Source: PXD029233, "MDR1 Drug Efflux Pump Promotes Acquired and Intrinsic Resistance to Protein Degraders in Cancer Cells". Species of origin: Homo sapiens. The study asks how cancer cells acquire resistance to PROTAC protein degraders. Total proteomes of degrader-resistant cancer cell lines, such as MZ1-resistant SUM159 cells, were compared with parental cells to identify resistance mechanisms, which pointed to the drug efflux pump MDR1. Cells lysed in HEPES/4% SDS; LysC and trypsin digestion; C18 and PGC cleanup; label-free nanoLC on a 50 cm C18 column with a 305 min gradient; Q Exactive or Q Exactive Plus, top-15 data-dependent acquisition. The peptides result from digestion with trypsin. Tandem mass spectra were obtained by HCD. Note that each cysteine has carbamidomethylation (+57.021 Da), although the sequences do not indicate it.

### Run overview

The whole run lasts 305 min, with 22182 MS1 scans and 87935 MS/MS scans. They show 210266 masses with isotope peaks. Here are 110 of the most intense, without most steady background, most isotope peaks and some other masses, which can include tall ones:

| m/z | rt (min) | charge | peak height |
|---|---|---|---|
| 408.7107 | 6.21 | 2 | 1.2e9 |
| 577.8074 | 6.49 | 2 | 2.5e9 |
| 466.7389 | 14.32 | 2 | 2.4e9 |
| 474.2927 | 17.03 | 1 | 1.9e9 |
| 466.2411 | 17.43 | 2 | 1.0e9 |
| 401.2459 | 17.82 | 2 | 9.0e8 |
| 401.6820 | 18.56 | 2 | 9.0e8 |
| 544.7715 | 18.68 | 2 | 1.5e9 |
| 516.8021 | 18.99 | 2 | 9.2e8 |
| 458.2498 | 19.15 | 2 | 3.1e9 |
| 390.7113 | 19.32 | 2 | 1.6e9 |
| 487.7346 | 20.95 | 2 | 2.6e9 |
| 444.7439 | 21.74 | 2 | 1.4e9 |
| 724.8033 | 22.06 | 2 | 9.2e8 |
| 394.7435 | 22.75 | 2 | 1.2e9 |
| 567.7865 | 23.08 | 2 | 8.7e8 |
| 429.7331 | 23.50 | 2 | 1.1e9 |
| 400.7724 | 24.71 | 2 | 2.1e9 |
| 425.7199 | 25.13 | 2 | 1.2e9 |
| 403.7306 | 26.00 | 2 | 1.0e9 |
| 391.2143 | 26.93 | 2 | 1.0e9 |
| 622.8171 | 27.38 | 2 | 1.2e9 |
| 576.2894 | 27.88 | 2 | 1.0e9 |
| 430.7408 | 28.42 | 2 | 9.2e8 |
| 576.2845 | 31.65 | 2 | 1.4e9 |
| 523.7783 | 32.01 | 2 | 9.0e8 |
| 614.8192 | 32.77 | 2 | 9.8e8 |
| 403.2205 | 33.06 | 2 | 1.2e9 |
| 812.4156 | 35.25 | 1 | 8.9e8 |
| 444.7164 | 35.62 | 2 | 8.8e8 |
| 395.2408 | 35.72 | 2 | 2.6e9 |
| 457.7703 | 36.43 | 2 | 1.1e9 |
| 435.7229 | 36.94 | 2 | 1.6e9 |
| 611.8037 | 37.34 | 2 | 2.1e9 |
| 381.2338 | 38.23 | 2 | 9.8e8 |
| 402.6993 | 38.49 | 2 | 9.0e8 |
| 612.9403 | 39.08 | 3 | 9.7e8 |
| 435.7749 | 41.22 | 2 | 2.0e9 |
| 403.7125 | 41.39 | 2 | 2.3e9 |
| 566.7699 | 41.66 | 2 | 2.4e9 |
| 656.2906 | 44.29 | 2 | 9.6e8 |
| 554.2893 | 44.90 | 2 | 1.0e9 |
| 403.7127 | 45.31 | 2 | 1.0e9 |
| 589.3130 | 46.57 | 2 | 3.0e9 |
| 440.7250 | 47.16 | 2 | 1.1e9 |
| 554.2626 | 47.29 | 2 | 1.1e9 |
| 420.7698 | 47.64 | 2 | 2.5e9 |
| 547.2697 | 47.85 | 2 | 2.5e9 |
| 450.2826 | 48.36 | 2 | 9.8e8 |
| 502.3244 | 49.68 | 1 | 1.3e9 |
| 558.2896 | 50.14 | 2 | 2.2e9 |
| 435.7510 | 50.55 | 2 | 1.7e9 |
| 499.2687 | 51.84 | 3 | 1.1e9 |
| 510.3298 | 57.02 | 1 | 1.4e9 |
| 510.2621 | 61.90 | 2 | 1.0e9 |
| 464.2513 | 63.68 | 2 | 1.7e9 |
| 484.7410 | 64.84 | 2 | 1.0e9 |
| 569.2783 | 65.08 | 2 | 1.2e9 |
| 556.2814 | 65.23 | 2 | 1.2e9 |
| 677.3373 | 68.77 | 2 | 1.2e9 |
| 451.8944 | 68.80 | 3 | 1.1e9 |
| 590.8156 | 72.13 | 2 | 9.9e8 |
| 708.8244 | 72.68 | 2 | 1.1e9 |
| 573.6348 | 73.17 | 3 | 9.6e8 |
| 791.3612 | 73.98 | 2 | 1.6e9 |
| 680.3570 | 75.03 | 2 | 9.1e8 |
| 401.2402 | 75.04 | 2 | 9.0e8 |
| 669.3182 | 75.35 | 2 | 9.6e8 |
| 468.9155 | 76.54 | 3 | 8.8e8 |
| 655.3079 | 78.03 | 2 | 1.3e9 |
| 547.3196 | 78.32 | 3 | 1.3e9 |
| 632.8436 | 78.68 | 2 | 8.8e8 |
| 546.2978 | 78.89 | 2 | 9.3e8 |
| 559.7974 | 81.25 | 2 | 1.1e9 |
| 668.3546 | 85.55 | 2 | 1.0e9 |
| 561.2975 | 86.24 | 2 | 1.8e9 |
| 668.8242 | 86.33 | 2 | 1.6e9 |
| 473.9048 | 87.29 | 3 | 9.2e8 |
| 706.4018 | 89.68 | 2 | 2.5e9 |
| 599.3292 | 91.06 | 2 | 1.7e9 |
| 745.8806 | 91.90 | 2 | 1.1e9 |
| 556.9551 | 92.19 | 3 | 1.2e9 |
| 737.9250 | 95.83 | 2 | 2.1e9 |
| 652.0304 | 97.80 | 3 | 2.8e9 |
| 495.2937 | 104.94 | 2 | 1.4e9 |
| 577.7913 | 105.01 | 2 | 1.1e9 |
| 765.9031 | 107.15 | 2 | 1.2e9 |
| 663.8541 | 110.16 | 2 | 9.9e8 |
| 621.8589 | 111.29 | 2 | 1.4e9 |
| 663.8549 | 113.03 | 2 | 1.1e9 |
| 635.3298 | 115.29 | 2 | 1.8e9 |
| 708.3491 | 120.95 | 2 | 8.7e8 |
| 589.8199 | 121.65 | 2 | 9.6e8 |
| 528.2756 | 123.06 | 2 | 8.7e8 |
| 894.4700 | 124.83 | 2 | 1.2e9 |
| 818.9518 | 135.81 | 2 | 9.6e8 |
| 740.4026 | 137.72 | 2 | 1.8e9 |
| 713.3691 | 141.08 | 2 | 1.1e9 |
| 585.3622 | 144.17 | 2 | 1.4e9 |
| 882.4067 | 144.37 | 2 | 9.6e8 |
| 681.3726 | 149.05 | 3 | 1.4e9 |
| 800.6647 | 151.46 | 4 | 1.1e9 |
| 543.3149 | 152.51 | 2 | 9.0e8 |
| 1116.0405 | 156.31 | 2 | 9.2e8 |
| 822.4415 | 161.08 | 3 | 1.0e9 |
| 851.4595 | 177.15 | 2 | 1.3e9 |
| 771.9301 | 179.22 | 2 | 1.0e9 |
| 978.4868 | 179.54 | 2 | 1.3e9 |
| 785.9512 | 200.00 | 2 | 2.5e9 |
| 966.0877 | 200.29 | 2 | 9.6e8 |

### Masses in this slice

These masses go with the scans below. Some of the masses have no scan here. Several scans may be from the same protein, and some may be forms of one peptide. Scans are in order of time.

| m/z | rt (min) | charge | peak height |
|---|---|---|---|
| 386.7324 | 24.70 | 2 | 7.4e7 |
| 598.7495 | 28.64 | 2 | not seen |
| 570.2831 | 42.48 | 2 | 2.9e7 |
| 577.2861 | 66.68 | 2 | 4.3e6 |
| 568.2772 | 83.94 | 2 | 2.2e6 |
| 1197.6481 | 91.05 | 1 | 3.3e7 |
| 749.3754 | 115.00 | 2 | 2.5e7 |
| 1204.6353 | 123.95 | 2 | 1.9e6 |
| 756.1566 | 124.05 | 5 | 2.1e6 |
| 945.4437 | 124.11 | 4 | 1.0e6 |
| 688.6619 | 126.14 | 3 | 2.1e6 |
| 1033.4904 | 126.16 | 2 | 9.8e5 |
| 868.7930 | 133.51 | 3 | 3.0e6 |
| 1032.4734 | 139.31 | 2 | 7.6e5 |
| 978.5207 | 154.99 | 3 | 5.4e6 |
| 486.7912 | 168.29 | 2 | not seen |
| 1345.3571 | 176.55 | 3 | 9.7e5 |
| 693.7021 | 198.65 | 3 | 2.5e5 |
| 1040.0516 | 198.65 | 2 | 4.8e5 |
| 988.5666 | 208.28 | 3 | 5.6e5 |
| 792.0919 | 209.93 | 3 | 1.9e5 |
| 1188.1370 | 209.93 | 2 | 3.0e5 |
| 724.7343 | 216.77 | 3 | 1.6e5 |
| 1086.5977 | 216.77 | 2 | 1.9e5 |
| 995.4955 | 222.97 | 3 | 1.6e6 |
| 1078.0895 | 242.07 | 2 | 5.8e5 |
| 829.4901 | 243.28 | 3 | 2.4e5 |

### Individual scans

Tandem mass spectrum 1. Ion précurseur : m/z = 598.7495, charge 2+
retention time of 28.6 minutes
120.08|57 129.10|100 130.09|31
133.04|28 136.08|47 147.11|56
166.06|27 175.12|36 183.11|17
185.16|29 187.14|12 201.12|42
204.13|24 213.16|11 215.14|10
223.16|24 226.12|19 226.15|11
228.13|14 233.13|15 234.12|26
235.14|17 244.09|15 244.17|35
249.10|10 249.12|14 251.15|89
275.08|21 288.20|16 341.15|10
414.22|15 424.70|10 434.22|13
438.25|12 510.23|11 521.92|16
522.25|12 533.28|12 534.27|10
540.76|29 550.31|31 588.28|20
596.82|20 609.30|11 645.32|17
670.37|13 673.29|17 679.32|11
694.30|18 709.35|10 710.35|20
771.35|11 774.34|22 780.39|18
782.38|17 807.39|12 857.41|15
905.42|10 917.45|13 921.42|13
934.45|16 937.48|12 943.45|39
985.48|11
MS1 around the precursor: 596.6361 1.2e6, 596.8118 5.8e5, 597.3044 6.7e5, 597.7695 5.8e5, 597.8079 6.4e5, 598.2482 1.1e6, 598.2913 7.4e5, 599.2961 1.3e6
Possible peptides: {"GGCFTYTM[Oxidation]SR selected as M+1": "strong, 85%"}
From: Antigen peptide transporter 2 (TAP2, Q03519)
Interpreted peaks: 120.08 is immonium F, 133.04 is immonium C(cam), 136.08 is immonium Y, 175.12 is y1, 275.08 is b3, 510.23 is y4, 609.30 is y5-CH4SO, 673.29 is y5, 710.35 is y6-CH4SO, 774.34 is y6, 857.41 is y7-CH4SO

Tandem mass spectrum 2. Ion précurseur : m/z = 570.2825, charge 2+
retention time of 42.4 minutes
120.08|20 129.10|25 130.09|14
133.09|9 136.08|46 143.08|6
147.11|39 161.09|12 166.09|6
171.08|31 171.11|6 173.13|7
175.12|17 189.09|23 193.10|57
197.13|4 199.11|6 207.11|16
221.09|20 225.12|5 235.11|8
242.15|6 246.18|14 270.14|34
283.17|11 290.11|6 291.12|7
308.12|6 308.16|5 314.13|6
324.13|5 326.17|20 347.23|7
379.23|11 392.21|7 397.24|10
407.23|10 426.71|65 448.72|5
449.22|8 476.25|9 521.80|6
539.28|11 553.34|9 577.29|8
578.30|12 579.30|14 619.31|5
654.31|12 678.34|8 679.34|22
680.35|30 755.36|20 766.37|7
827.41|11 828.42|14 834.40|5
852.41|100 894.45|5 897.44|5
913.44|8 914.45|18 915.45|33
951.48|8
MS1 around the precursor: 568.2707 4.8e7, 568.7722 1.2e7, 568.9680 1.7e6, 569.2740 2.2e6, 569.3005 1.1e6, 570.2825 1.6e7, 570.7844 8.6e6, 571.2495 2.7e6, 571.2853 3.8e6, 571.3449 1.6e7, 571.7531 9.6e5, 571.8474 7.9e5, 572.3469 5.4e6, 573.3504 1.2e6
Possible peptides: {"STVPTDFSSAK": "very strong, 99%"}
From: Leukocyte surface antigen CD47 (CD47, Q08722)
Interpreted peaks: 120.08 is immonium F, 129.10 is y1-H2O, 130.09 is y1-NH3, 147.11 is y1, 161.09 is a2, 171.08 is b2-H2O, 171.11 is internal PT-CO, 189.09 is b2, 197.13 is internal VP, 199.11 is internal PT, 207.11 is internal FS-CO, 235.11 is internal FS, 270.14 is y5^2+, 314.13 is internal PTD, 392.21 is y4, 426.71 is y8^2+, 476.25 is y9^2+, 539.28 is y5, 654.31 is y6, 755.36 is y7, 834.40 is y8-H2O, 852.41 is y8, 951.48 is y9

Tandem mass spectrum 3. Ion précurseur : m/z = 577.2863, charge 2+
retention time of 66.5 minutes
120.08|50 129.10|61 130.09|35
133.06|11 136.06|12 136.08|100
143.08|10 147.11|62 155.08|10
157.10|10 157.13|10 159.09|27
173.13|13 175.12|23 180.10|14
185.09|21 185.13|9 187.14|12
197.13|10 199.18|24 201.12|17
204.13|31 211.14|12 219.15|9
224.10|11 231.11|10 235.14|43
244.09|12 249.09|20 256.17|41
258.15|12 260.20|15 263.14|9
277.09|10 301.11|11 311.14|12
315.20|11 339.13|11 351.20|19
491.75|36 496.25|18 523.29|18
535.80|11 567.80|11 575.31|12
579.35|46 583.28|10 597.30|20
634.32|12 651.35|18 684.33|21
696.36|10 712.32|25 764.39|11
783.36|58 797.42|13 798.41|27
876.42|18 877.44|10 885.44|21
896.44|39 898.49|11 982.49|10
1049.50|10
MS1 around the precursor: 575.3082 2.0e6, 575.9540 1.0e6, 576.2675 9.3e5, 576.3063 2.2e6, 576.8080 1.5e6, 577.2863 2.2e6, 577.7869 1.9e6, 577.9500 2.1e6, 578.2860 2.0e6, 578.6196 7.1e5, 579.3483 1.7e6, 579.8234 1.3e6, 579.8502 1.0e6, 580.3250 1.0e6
Possible peptides: {"NGPSFQTAFGK": "very strong, 99%"}
From: Intermembrane lipid transfer protein VPS13C (VPS13C, Q709C8)
Interpreted peaks: 120.08 is immonium F, 129.10 is y1-H2O, 130.09 is y1-NH3, 147.11 is y1, 204.13 is y2, 339.13 is b4-NH3, 351.20 is y3, 491.75 is y9^2+, 523.29 is y5, 634.32 is y6-NH3, 651.35 is y6, 798.41 is y7, 885.44 is y8, 982.49 is y9
Probably mixed in: AAIIADSSTFR/2 at m/z 576.31, with 143.08 is b2, 175.12 is y1, 256.17 is b3, 597.30 is y5, 712.32 is y6, 783.36 is y7, 896.44 is y8

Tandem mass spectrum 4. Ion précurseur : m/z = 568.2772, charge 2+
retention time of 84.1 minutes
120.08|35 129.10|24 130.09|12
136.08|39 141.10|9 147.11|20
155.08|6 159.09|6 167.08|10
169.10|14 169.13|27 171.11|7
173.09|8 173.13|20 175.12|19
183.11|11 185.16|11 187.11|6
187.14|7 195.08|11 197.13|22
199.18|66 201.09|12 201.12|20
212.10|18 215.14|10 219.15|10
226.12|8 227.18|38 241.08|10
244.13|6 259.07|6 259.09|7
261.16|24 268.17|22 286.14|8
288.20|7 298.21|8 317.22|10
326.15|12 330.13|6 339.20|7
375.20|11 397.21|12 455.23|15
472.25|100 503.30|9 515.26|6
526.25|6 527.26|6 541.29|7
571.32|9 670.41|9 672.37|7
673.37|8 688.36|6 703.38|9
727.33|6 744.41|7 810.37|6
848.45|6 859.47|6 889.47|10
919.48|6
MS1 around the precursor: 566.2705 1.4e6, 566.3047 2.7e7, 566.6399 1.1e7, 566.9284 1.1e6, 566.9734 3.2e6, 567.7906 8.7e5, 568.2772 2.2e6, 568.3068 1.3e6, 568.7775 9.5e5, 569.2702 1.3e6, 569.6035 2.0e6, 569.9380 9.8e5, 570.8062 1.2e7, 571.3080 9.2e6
Possible peptides: {"EM[Oxidation]ENLWGIK": "strong, 90%"}
From: Intermembrane lipid transfer protein VPS13C (VPS13C, Q709C8)
Interpreted peaks: 129.10 is y1-H2O, 130.09 is y1-NH3, 147.11 is y1, 159.09 is immonium W, 259.07 is b2-H2O, 317.22 is y3, 503.30 is y4, 859.47 is y7

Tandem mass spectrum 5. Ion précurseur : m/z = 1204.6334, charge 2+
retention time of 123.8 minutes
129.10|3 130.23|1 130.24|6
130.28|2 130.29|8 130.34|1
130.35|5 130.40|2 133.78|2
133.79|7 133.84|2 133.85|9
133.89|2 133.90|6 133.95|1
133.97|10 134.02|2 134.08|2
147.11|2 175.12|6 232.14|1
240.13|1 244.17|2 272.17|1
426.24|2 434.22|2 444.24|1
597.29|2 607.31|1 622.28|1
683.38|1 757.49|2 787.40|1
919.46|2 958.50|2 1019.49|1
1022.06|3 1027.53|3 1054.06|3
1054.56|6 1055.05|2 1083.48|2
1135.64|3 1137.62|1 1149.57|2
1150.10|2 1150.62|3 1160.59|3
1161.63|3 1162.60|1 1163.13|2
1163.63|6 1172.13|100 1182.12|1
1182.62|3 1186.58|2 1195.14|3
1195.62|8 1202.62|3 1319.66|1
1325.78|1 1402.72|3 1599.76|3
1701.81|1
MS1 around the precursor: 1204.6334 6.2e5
Possible peptides: unidentified

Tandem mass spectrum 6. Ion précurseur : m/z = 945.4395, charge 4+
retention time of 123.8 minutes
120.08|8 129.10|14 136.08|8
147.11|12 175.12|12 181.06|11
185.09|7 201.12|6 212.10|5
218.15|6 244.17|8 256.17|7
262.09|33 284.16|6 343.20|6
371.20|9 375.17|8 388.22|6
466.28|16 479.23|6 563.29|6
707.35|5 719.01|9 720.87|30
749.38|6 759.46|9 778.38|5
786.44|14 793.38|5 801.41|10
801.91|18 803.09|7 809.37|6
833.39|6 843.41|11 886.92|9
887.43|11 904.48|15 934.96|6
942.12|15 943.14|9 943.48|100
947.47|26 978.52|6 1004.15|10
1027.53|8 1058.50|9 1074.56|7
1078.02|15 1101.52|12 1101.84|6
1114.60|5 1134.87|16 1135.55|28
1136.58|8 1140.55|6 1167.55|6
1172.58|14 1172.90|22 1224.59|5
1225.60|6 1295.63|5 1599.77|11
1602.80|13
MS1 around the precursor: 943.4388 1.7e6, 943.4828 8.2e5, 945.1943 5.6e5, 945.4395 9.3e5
Possible peptides: {"NM[Oxidation]ITQYWPDRETAPGDISPYTIPEEDRHCIR selected as M+2": "moderate, 65%", "NM[Oxidation]ITQ[Deamidated]YWPDRETAPGDISPYTIPEEDRHCIR selected as M+1": "very weak, 25%"}
From: Importin-7 (IPO7, O95373)
Interpreted peaks, assuming the first: 136.08 is immonium Y, 175.12 is y1, 262.09 is b2, 343.20 is internal ITQ, 371.20 is y5^2+, 375.17 is b3, 719.01 is y18^3+, 843.41 is y13^2+, 886.92 is y14^2+, 887.43 is y14^2+ isotope, 934.96 is y15-NH3^2+, 942.12 is y24^3+, 943.48 is y15^2+, 1004.15 is y25^3+, 1058.50 is y26^3+, 1078.02 is y18^2+, 1134.87 is y28^3+, 1172.58 is y29^3+

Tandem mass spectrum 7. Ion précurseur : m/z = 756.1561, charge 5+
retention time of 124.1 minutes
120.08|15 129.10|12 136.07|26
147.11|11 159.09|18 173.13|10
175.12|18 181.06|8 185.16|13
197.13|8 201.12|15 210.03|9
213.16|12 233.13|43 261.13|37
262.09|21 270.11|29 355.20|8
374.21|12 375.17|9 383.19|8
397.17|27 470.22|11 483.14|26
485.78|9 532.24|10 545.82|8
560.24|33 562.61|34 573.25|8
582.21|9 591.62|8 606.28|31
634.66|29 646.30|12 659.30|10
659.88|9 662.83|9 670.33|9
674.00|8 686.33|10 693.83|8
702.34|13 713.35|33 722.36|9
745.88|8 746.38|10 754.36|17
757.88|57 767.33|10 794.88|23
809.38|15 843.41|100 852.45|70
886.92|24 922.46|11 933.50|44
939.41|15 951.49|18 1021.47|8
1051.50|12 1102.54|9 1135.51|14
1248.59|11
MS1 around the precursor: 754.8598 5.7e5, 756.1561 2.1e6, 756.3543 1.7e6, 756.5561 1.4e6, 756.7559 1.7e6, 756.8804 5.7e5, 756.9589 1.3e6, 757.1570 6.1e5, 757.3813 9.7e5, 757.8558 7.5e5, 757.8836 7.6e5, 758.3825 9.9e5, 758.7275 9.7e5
Possible peptides: {"NM[Oxidation]ITQYWPDRETAPGDISPYTIPEEDRHCIR": "strong, 90%"}
From: Importin-7 (IPO7, O95373)
Interpreted peaks: 136.07 is immonium Y, 159.09 is immonium W, 175.12 is y1, 262.09 is b2, 270.11 is internal PGD, 375.17 is b3, 383.19 is internal PGDI, 470.22 is internal PGDIS, 562.61 is y13^3+, 591.62 is y14^3+, 606.28 is y9^2+, 662.83 is y10^2+, 713.35 is y11^2+, 767.33 is b6, 794.88 is y12^2+, 843.41 is y13^2+, 886.92 is y14^2+

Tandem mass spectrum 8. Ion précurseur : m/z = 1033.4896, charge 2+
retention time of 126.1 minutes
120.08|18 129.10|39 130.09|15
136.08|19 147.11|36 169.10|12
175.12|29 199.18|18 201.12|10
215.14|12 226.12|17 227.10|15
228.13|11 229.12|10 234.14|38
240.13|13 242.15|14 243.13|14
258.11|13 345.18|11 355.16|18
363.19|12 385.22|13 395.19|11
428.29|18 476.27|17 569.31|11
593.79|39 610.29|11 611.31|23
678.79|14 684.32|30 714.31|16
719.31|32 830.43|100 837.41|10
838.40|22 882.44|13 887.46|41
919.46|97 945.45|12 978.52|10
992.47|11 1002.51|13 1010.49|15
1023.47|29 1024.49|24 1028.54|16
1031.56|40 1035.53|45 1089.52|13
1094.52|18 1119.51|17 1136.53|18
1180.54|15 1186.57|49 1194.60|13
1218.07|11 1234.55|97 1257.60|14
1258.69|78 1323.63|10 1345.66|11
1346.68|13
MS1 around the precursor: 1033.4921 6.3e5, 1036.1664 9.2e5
Possible peptides: {"RWSSSDWTLDPQELESK selected as M+2": "strong, 90%"}
From: Kynurenine--oxoglutarate transaminase 3 (KYAT3, Q6YP21)
Interpreted peaks: 129.10 is y1-H2O, 130.09 is y1-NH3, 147.11 is y1, 234.14 is y2, 345.18 is y3-H2O, 355.16 is internal PQE, 363.19 is y3, 476.27 is y4, 684.32 is internal PQELES, 719.31 is b6, 830.43 is y7, 945.45 is y8, 1023.47 is precursor-H2O^2+, 1119.51 is b9, 1234.55 is b10, 1345.66 is y11

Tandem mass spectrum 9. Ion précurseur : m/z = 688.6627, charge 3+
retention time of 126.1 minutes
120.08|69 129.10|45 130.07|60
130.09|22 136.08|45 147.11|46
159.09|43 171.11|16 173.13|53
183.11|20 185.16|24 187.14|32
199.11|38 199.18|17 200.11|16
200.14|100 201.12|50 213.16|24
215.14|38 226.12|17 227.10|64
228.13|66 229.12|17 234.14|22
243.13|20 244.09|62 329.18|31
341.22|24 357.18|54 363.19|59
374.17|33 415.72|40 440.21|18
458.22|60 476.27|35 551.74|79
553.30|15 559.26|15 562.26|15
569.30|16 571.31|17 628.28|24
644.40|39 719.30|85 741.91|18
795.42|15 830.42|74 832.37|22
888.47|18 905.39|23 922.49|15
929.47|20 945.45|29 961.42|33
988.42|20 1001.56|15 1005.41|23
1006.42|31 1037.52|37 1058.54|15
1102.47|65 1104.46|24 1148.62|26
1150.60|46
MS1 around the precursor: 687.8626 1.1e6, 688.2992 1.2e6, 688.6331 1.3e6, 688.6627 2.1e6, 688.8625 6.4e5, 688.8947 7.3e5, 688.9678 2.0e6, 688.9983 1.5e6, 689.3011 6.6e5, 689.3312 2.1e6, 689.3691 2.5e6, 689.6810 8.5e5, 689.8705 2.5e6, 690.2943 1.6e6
Possible peptides: {"RWSSSDWTLDPQELESK": "very strong, 99%"}
From: Kynurenine--oxoglutarate transaminase 3 (KYAT3, Q6YP21)
Interpreted peaks: 129.10 is y1-H2O, 130.09 is y1-NH3, 147.11 is y1, 159.09 is immonium W, 234.14 is y2, 363.19 is y3, 415.72 is y7^2+, 476.27 is y4, 830.42 is y7, 905.39 is b7, 945.45 is y8, 988.42 is b8-H2O, 1058.54 is y9

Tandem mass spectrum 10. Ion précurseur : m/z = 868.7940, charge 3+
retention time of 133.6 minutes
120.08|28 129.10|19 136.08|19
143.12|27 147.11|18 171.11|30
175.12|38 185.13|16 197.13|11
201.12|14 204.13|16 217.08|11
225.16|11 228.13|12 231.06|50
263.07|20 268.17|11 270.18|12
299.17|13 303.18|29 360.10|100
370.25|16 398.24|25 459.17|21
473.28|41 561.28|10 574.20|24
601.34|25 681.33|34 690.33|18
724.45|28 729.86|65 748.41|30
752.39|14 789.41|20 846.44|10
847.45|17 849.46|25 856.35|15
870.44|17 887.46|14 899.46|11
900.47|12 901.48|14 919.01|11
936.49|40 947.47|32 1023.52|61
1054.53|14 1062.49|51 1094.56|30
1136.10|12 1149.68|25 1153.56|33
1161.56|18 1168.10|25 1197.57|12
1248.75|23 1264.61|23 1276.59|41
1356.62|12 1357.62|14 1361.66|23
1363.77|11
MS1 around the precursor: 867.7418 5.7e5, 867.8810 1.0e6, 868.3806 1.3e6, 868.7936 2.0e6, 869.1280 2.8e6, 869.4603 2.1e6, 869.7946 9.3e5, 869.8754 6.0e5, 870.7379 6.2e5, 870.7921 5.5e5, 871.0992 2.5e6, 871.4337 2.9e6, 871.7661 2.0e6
Possible peptides: {"GLVGAVARPTGGIVDM[Oxidation]ASSTFQGIQR": "very strong, 99%"}
From: Intermembrane lipid transfer protein VPS13C (VPS13C, Q709C8)
Interpreted peaks: 120.08 is immonium F, 143.12 is a2, 171.11 is b2, 175.12 is y1, 228.13 is internal VGA, 270.18 is b3, 299.17 is internal QGI, 303.18 is y2, 370.25 is a5, 398.24 is b5, 473.28 is y4, 601.34 is y5, 724.45 is b8, 748.41 is y6, 847.45 is precursor-CH4SO^3+, 849.46 is y7, 936.49 is y8, 1023.52 is y9, 1054.53 is y20^2+, 1094.56 is y10, 1136.10 is y23-CH4SO^2+, 1149.68 is b13, 1168.10 is y23^2+, 1248.75 is b14, 1356.62 is y12, 1357.62 is y12 isotope, 1363.77 is b15

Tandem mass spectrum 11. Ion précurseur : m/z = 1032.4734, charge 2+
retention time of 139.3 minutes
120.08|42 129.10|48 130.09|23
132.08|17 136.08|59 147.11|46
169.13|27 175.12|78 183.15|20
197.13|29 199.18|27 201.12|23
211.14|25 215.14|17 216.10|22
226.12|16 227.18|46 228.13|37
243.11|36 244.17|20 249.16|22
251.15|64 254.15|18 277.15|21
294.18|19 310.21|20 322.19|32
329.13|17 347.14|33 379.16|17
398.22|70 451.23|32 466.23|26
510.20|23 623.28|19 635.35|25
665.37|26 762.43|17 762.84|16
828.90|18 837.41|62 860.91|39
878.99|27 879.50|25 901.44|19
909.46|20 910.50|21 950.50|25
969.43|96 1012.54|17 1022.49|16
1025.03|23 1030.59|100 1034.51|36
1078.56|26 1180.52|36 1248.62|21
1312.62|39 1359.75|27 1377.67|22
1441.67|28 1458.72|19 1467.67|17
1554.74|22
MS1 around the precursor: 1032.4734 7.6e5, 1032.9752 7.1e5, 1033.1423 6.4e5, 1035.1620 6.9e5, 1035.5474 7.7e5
Possible peptides: {"MSQYLESM[Oxidation]QIGDTIEFR": "very strong, 99%"}
From: NADH-cytochrome b5 reductase 3 (CYB5R3, P00387)
Interpreted peaks: 120.08 is immonium F, 136.08 is immonium Y, 175.12 is y1, 322.19 is y2, 329.13 is b3-H2O, 347.14 is b3, 379.16 is internal SQY, 451.23 is y3, 510.20 is b4, 623.28 is b5, 665.37 is y5, 837.41 is y7, 950.50 is y8, 1078.56 is y9, 1248.62 is y11-CH4SO, 1312.62 is y11, 1377.67 is y12-CH4SO, 1441.67 is y12, 1554.74 is y13

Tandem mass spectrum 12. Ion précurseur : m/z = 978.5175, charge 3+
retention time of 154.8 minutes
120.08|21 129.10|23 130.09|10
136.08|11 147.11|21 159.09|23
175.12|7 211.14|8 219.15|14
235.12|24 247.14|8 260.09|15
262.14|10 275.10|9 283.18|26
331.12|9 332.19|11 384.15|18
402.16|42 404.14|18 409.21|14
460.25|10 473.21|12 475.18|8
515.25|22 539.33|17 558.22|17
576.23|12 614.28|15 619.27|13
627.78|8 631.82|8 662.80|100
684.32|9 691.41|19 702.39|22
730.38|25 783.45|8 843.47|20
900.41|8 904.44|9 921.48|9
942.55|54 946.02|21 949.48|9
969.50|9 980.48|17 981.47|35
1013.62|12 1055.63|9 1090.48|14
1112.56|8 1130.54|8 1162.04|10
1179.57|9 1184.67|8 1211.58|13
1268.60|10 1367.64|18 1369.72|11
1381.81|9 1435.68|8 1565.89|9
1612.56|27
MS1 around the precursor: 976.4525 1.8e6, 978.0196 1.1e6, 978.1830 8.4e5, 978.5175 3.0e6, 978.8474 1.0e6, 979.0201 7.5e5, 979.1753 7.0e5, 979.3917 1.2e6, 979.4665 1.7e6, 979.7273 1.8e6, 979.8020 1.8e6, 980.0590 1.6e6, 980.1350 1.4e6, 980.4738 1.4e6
Possible peptides: {"VFSYM[Oxidation]DRQPNLPSPGTLAPTTLQGVVK selected as M+1": "strong, 90%"}
From: Antigen peptide transporter 2 (TAP2, Q03519)
Interpreted peaks: 120.08 is immonium F, 129.10 is y1-H2O, 130.09 is y1-NH3, 136.08 is immonium Y, 147.11 is y1, 219.15 is a2, 247.14 is b2, 619.27 is b10-NH3^2+, 627.78 is b10^2+, 684.32 is b11^2+, 691.41 is y14^2+, 783.45 is y16^2+, 942.55 is y9, 1367.64 is b11, 1381.81 is y14, 1565.89 is y16

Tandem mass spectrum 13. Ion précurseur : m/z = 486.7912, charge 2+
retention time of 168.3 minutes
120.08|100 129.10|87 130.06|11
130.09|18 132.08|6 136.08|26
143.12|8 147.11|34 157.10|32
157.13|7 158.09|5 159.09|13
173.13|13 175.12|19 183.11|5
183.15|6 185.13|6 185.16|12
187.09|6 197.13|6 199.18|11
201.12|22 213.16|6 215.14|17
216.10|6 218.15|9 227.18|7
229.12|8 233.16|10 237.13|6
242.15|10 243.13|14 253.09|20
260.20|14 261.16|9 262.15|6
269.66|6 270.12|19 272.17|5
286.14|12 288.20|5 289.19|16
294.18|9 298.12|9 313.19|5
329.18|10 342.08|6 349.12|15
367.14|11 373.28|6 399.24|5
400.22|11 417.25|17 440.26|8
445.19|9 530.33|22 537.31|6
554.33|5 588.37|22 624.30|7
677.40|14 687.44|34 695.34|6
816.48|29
Possible peptides: {"[Carbamyl]-IEVSQLLK": "weak, 45%", "[Carbamyl]-LEVSQILK": "weak, 45%"}
From: Leukocyte surface antigen CD47 (CD47, Q08722) (or a close relative)
Interpreted peaks, assuming the first: 129.10 is a1, 130.09 is y1-NH3, 147.11 is y1, 157.10 is b1, 260.20 is y2, 286.14 is b2, 329.18 is internal SQL, 373.28 is y3, 588.37 is y5, 687.44 is y6, 816.48 is y7

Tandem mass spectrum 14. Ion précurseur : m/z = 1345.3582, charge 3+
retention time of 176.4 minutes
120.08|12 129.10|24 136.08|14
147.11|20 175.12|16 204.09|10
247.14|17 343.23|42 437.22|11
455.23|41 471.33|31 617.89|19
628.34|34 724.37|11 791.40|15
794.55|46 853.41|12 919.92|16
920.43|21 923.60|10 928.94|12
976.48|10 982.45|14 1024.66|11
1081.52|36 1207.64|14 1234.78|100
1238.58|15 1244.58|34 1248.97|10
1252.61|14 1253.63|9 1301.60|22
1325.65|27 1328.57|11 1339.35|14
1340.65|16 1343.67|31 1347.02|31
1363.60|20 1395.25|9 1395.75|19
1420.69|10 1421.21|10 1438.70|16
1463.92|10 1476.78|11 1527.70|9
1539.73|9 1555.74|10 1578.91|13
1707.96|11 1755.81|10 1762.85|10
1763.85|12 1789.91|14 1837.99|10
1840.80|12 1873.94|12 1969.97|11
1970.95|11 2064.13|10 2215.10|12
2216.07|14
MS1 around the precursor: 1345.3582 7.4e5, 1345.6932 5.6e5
Possible peptides: {"KYYPTAEEVYGPEVETIVQEEDTQPLTEPIIKPVK selected as M+1": "strong, 90%"}
From: 116 kDa U5 small nuclear ribonucleoprotein component (EFTUD2, Q15029)
Interpreted peaks: 129.10 is y1-H2O, 136.08 is immonium Y, 147.11 is y1, 343.23 is y3, 437.22 is b3-H2O, 455.23 is b3, 471.33 is y4, 617.89 is y11^2+, 724.37 is b6, 794.55 is y7, 853.41 is b7, 919.92 is b16-H2O^2+, 920.43 is b16-NH3^2+, 923.60 is y8, 928.94 is b16^2+, 976.48 is b17-H2O^2+, 982.45 is b8, 1081.52 is b9, 1234.78 is y11, 1244.58 is b10, 1301.60 is b11, 1339.35 is precursor-NH3^3+, 1395.25 is y25^2+, 1395.75 is y25^2+ isotope, 1476.78 is y26^2+, 1527.70 is b13, 1555.74 is b27^2+, 1578.91 is y14, 1707.96 is y15, 1755.81 is b15, 1789.91 is y32^2+, 1969.97 is b17, 2064.13 is y18

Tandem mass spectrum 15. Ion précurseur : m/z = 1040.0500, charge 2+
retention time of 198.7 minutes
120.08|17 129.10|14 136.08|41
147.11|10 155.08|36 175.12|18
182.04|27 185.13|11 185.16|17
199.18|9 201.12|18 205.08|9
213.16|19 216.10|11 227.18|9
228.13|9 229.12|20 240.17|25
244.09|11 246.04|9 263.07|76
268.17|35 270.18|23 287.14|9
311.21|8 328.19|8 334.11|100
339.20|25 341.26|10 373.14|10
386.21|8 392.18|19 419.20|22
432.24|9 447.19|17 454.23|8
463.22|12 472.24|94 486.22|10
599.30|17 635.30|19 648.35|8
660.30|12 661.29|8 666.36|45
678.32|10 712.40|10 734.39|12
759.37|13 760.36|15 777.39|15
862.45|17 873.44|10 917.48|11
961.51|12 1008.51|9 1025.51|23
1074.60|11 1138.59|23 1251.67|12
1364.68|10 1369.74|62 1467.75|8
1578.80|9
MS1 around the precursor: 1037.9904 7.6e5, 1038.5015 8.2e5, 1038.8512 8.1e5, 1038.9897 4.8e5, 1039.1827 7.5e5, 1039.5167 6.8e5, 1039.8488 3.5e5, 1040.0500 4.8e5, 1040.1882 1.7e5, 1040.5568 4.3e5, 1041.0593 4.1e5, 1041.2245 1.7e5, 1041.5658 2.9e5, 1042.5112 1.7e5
Possible peptides: {"VLGVDQSEILYQAM[Oxidation]DIIR": "very strong, 99%"}
From: Protein arginine N-methyltransferase 3 (PRMT3, O60678)
Interpreted peaks: 136.08 is immonium Y, 175.12 is y1, 185.16 is a2, 213.16 is b2, 270.18 is b3, 734.39 is y6, 862.45 is y7, 961.51 is y8-CH4SO, 1025.51 is y8, 1074.60 is y9-CH4SO, 1138.59 is y9, 1251.67 is y10, 1467.75 is y12

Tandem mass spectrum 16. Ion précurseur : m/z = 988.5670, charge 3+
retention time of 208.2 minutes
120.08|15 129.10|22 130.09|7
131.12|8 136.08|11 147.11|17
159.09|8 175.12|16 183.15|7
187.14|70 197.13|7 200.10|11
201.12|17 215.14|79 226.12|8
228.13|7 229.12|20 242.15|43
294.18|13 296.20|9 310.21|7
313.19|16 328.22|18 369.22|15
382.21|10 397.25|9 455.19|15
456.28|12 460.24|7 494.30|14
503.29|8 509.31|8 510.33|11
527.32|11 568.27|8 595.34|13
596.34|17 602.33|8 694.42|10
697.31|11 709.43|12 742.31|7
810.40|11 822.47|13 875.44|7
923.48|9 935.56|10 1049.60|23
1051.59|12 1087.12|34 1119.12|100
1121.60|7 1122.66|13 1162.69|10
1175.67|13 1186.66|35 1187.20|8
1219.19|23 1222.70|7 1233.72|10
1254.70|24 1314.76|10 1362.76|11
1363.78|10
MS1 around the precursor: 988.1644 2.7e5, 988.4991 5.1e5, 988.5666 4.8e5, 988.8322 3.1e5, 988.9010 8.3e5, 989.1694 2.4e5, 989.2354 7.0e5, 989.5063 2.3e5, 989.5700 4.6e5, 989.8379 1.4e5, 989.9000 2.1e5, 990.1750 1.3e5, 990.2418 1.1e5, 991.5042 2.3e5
Possible peptides: {"TILQASLPQNDIEILKPVNM[Oxidation]LLSIQR": "strong, 90%"}
From: Intermembrane lipid transfer protein VPS13C (VPS13C, Q709C8)
Interpreted peaks: 175.12 is y1, 187.14 is a2, 197.13 is b2-H2O, 200.10 is internal QA, 201.12 is internal SL, 215.14 is b2, 226.12 is internal PQ, 229.12 is internal DI, 242.15 is internal LQ, 310.21 is b3-H2O, 313.19 is internal LQA, 328.22 is b3, 455.19 is internal PQND, 456.28 is b4, 503.29 is y4, 509.31 is b5-H2O, 527.32 is b5, 568.27 is internal PQNDI, 596.34 is b6-H2O, 697.31 is internal PQNDIE, 709.43 is b7-H2O, 1087.12 is y19-CH4SO^2+, 1119.12 is y19^2+, 1122.66 is y10-CH4SO, 1175.67 is y20^2+, 1186.66 is y10, 1219.19 is y21^2+, 1222.70 is y22-CH4SO^2+, 1254.70 is y22^2+, 1314.76 is y11

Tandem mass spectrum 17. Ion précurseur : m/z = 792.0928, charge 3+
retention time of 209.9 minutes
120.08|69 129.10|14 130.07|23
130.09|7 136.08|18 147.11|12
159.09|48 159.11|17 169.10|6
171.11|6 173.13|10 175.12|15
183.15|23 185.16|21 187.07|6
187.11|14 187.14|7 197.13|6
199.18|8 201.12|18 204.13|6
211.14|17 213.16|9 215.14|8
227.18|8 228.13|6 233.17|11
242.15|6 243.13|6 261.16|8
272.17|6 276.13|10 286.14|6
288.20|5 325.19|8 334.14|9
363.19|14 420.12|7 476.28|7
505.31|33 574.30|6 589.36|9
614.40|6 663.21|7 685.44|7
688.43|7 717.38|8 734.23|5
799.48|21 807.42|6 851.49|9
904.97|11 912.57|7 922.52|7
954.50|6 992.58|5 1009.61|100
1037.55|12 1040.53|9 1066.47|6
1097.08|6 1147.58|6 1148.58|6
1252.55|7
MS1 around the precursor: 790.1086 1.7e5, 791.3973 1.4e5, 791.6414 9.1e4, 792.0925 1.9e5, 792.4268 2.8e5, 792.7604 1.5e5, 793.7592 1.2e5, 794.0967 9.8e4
Possible peptides: {"LSSDTTLM[Oxidation]SNWLPLNANVLLR": "strong, 90%"}
From: Antigen peptide transporter 2 (TAP2, Q03519)
Interpreted peaks: 159.09 is immonium W, 173.13 is a2, 175.12 is y1, 201.12 is b2, 288.20 is y2, 325.19 is internal PLN, 505.31 is y9^2+, 614.40 is y5, 685.44 is y6, 799.48 is y7, 912.57 is y8, 992.58 is y9-NH3, 1009.61 is y9, 1066.47 is b10, 1252.55 is b11

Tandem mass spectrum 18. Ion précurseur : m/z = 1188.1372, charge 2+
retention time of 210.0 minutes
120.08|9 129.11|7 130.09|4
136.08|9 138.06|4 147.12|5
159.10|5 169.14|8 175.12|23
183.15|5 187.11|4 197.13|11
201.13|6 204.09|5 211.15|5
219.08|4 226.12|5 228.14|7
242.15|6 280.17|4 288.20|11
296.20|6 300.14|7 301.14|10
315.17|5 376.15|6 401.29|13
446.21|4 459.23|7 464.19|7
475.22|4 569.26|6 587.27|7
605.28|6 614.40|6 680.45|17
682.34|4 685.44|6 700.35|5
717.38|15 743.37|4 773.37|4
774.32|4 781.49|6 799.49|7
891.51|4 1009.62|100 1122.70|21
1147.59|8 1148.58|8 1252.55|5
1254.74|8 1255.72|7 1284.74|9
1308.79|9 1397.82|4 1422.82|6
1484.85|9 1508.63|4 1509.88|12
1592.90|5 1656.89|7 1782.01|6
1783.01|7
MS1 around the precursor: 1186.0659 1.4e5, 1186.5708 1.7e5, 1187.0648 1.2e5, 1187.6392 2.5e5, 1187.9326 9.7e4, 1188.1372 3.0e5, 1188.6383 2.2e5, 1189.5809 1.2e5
Possible peptides: {"LSSDTTLM[Oxidation]SNWLPLNANVLLR selected as M+1": "very strong, 99%"}
From: Antigen peptide transporter 2 (TAP2, Q03519)
Interpreted peaks: 288.20 is y2, 401.29 is y3, 587.27 is b6-H2O, 605.28 is b6, 614.40 is y5, 685.44 is y6, 700.35 is b7-H2O, 799.49 is y7, 1009.62 is y9, 1122.70 is y10, 1252.55 is b11, 1308.79 is y11, 1422.82 is y12, 1509.88 is y13, 1592.90 is y14-CH4SO, 1656.89 is y14

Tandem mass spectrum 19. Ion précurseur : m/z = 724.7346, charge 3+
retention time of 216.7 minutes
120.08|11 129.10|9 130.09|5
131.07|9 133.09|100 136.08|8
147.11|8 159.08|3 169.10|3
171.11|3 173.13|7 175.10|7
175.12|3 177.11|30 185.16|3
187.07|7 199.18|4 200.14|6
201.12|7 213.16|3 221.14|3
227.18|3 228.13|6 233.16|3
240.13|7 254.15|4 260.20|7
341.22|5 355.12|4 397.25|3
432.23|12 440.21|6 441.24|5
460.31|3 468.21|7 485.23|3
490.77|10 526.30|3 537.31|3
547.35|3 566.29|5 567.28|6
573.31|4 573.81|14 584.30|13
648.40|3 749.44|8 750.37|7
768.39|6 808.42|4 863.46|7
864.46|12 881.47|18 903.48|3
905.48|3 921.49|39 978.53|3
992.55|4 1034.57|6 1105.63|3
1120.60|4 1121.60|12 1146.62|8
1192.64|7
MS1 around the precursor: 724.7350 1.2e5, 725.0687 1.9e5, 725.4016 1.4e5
Possible peptides: {"QQDIVPSLVASIGDTTSSLLK": "very strong, 99%"}
From: Intermembrane lipid transfer protein VPS13C (VPS13C, Q709C8)
Interpreted peaks: 129.10 is y1-H2O, 130.09 is y1-NH3, 147.11 is y1, 260.20 is y2, 355.12 is b3-NH3, 460.31 is y4, 468.21 is b4-NH3, 485.23 is b4, 547.35 is y5, 566.29 is b5-H2O, 567.28 is b5-NH3, 584.30 is b5, 648.40 is y6, 749.44 is y7, 750.37 is b7-H2O, 768.39 is b7, 863.46 is b8-H2O, 864.46 is y8, 881.47 is b8, 903.48 is y9-H2O, 921.49 is y9, 1034.57 is y10, 1120.60 is b11-H2O, 1121.60 is y11, 1192.64 is y12

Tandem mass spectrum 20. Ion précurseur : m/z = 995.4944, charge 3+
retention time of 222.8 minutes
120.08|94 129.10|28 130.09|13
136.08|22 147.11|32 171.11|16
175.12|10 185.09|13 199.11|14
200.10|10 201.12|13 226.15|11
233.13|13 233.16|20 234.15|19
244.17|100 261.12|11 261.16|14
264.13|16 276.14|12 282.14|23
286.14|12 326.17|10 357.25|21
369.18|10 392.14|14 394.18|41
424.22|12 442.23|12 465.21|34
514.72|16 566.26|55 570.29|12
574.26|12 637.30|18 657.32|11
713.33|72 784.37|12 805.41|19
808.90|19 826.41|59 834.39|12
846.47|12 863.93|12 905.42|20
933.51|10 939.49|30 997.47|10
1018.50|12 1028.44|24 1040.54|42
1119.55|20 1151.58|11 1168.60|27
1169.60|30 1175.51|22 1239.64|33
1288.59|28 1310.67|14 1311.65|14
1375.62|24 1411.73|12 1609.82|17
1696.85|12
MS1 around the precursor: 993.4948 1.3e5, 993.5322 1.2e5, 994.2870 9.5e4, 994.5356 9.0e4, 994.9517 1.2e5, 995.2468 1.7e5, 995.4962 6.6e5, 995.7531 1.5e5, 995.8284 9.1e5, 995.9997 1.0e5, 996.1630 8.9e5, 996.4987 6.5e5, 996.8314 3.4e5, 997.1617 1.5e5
Possible peptides: {"M[Oxidation]KFDVFEDFISPTTAAQTLLFTACSK": "strong, 90%"}
From: Importin-7 (IPO7, O95373)
Interpreted peaks: 120.08 is immonium F, 129.10 is y1-H2O, 130.09 is y1-NH3, 147.11 is y1, 171.11 is internal PT-CO, 185.09 is internal SP, 199.11 is internal PT, 200.10 is internal AQ, 201.12 is internal IS, 233.16 is internal FI-CO, 234.15 is y2, 261.16 is internal FI, 276.14 is b2, 286.14 is internal SPT, 392.14 is internal FED, 394.18 is y3, 442.23 is internal PTTAA, 465.21 is y4, 514.72 is b8^2+, 566.26 is y5, 570.29 is internal PTTAAQ, 637.30 is b5, 713.33 is y6, 784.37 is b6, 805.41 is y15^2+, 826.41 is y7, 939.49 is y8, 1028.44 is b8, 1040.54 is y9, 1151.58 is y10-NH3, 1168.60 is y10, 1169.60 is y10 isotope, 1175.51 is b9, 1239.64 is y11, 1288.59 is b10, 1310.67 is y12, 1375.62 is b11, 1411.73 is y13, 1609.82 is y15, 1696.85 is y16

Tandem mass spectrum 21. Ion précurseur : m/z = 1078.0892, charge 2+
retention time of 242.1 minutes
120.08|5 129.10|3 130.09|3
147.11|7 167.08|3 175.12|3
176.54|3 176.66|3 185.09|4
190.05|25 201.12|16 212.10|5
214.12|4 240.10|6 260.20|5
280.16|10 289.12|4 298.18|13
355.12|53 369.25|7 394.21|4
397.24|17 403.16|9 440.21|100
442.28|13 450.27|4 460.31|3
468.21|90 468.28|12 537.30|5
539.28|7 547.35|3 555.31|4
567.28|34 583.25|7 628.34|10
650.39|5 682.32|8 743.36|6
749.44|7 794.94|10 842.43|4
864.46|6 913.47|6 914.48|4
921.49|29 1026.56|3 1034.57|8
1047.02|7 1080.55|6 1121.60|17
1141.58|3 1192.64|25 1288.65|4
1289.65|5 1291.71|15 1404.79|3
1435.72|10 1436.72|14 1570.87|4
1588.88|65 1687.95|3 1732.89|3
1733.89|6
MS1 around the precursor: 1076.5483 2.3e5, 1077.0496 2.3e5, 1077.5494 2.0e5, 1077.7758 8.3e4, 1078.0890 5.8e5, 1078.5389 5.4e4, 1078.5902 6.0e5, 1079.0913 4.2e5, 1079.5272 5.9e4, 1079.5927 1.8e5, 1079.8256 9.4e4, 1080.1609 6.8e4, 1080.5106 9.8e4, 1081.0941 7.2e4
Compared with scan 19, this peptide measures about 17.02 Da lighter. The peaks in common include scan 19's y1, y2, y4, y5, y7, y8, y9 and y12. Moved by the same mass: that scan's b4 to 468.21, b5 to 567.28.
Possible peptides: {"[Gln->pyro-Glu]-QQDIVPSLVASIGDTTSSLLK": "strong, 90%"}
From: Intermembrane lipid transfer protein VPS13C (VPS13C, Q709C8)
Interpreted peaks: 129.10 is y1-H2O, 130.09 is y1-NH3, 147.11 is y1, 167.08 is internal PS-H2O, 185.09 is internal PS, 201.12 is internal SL, 212.10 is a2, 240.10 is b2, 260.20 is y2, 280.16 is internal PSL-H2O, 298.18 is internal PSL, 355.12 is b3, 397.24 is internal IVPS, 440.21 is a4, 460.31 is y4, 468.21 is b4, 468.28 is internal PSLVA, 539.28 is a5, 547.35 is y5, 555.31 is internal PSLVAS, 567.28 is b5, 749.44 is y7, 794.94 is y16^2+, 864.46 is y8, 921.49 is y9, 1192.64 is y12, 1404.79 is y14, 1570.87 is y16-H2O, 1588.88 is y16, 1687.95 is y17

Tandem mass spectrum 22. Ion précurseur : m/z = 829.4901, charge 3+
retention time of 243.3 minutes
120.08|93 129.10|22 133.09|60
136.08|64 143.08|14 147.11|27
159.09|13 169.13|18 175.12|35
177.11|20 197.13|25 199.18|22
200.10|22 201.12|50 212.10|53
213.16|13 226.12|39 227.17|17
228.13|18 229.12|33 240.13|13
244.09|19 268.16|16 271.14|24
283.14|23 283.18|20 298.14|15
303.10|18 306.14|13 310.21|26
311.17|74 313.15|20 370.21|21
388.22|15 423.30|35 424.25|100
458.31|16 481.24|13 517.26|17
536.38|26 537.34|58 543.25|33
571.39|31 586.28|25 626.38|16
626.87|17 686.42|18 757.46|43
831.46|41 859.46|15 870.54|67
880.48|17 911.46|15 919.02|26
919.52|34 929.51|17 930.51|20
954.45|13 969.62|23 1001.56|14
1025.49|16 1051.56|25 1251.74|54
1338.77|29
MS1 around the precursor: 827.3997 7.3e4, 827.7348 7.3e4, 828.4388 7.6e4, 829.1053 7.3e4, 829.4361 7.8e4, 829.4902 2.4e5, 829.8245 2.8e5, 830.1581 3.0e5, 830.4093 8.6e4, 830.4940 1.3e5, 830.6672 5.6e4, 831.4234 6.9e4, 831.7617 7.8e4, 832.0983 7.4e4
Possible peptides: {"[Carbamyl]-APVIIIPQSSVSPNAVIADLGLIR": "strong, 90%"}
From: Intermembrane lipid transfer protein VPS13C (VPS13C, Q709C8)
Interpreted peaks: 175.12 is y1, 212.10 is b2, 283.14 is internal PNA, 283.18 is a3, 310.21 is internal PVI, 311.17 is b3, 313.15 is internal PQS, 423.30 is internal PVII, 424.25 is b4, 458.31 is y4, 536.38 is internal PVIII, 537.34 is b5, 571.39 is y5, 586.28 is internal PQSSVS, 626.38 is y12^2+, 626.87 is y12^2+ isotope, 686.42 is y6, 757.46 is y7, 870.54 is y8, 919.02 is y18^2+, 919.52 is y18^2+ isotope, 969.62 is y9, 1251.74 is y12, 1338.77 is y13

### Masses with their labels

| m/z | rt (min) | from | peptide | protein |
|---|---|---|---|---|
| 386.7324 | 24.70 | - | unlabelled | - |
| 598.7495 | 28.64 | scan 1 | GGCFTYTM[Oxidation]SR selected as M+1 | TAP2 |
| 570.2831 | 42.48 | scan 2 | STVPTDFSSAK | CD47 |
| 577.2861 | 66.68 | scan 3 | NGPSFQTAFGK | VPS13C |
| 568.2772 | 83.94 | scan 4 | EM[Oxidation]ENLWGIK | VPS13C |
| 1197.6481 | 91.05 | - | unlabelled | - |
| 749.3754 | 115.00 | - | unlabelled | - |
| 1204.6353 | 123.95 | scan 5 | unlabelled | - |
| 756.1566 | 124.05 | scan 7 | NM[Oxidation]ITQYWPDRETAPGDISPYTIPEEDRHCIR | IPO7 |
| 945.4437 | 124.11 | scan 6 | NM[Oxidation]ITQYWPDRETAPGDISPYTIPEEDRHCIR selected as M+2 (uncertain) | IPO7 |
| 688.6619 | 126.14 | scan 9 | RWSSSDWTLDPQELESK | KYAT3 |
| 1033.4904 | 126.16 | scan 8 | RWSSSDWTLDPQELESK selected as M+2 | KYAT3 |
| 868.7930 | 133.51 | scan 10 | GLVGAVARPTGGIVDM[Oxidation]ASSTFQGIQR | VPS13C |
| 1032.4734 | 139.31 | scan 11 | MSQYLESM[Oxidation]QIGDTIEFR | CYB5R3 |
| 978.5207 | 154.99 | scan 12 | VFSYM[Oxidation]DRQPNLPSPGTLAPTTLQGVVK selected as M+1 | TAP2 |
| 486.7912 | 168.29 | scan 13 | [Carbamyl]-IEVSQLLK (I or L uncertain) | CD47 (or a close relative) |
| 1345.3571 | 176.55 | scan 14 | KYYPTAEEVYGPEVETIVQEEDTQPLTEPIIKPVK selected as M+1 | EFTUD2 |
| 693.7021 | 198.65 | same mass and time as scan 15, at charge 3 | VLGVDQSEILYQAM[Oxidation]DIIR | PRMT3 |
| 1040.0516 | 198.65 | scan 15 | VLGVDQSEILYQAM[Oxidation]DIIR | PRMT3 |
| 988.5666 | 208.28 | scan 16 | TILQASLPQNDIEILKPVNM[Oxidation]LLSIQR | VPS13C |
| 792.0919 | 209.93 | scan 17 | LSSDTTLM[Oxidation]SNWLPLNANVLLR | TAP2 |
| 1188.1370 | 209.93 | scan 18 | LSSDTTLM[Oxidation]SNWLPLNANVLLR selected as M+1 | TAP2 |
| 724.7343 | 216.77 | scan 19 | QQDIVPSLVASIGDTTSSLLK | VPS13C |
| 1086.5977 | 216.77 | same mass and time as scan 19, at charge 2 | QQDIVPSLVASIGDTTSSLLK | VPS13C |
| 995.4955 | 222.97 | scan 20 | M[Oxidation]KFDVFEDFISPTTAAQTLLFTACSK | IPO7 |
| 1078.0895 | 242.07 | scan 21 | [Gln->pyro-Glu]-QQDIVPSLVASIGDTTSSLLK | VPS13C |
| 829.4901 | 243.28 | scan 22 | [Carbamyl]-APVIIIPQSSVSPNAVIADLGLIR | VPS13C |

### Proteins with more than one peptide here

- Scans 1, 12, 17 and 18: 3 peptides of Antigen peptide transporter 2 (TAP2, Q03519). These scans cover residues 211-220, 253-273 and 443-469 of its 686 residues.
- Scans 2 and 13: 2 peptides of Leukocyte surface antigen CD47 (CD47, Q08722). These scans cover residues 75-93 of its 323 residues. 1 of the peptides could also come from a close relative.
- Scans 3, 4, 10, 16, 19, 21 and 22: 6 peptides of Intermembrane lipid transfer protein VPS13C (VPS13C, Q709C8). These scans cover residues 589-609, 1001-1011, 1762-1785, 1819-1844, 2234-2242 and 3558-3583 of its 3753 residues.
- Scans 6, 7 and 20: 2 peptides of Importin-7 (IPO7, O95373). These scans cover residues 62-92 and 378-403 of its 1038 residues.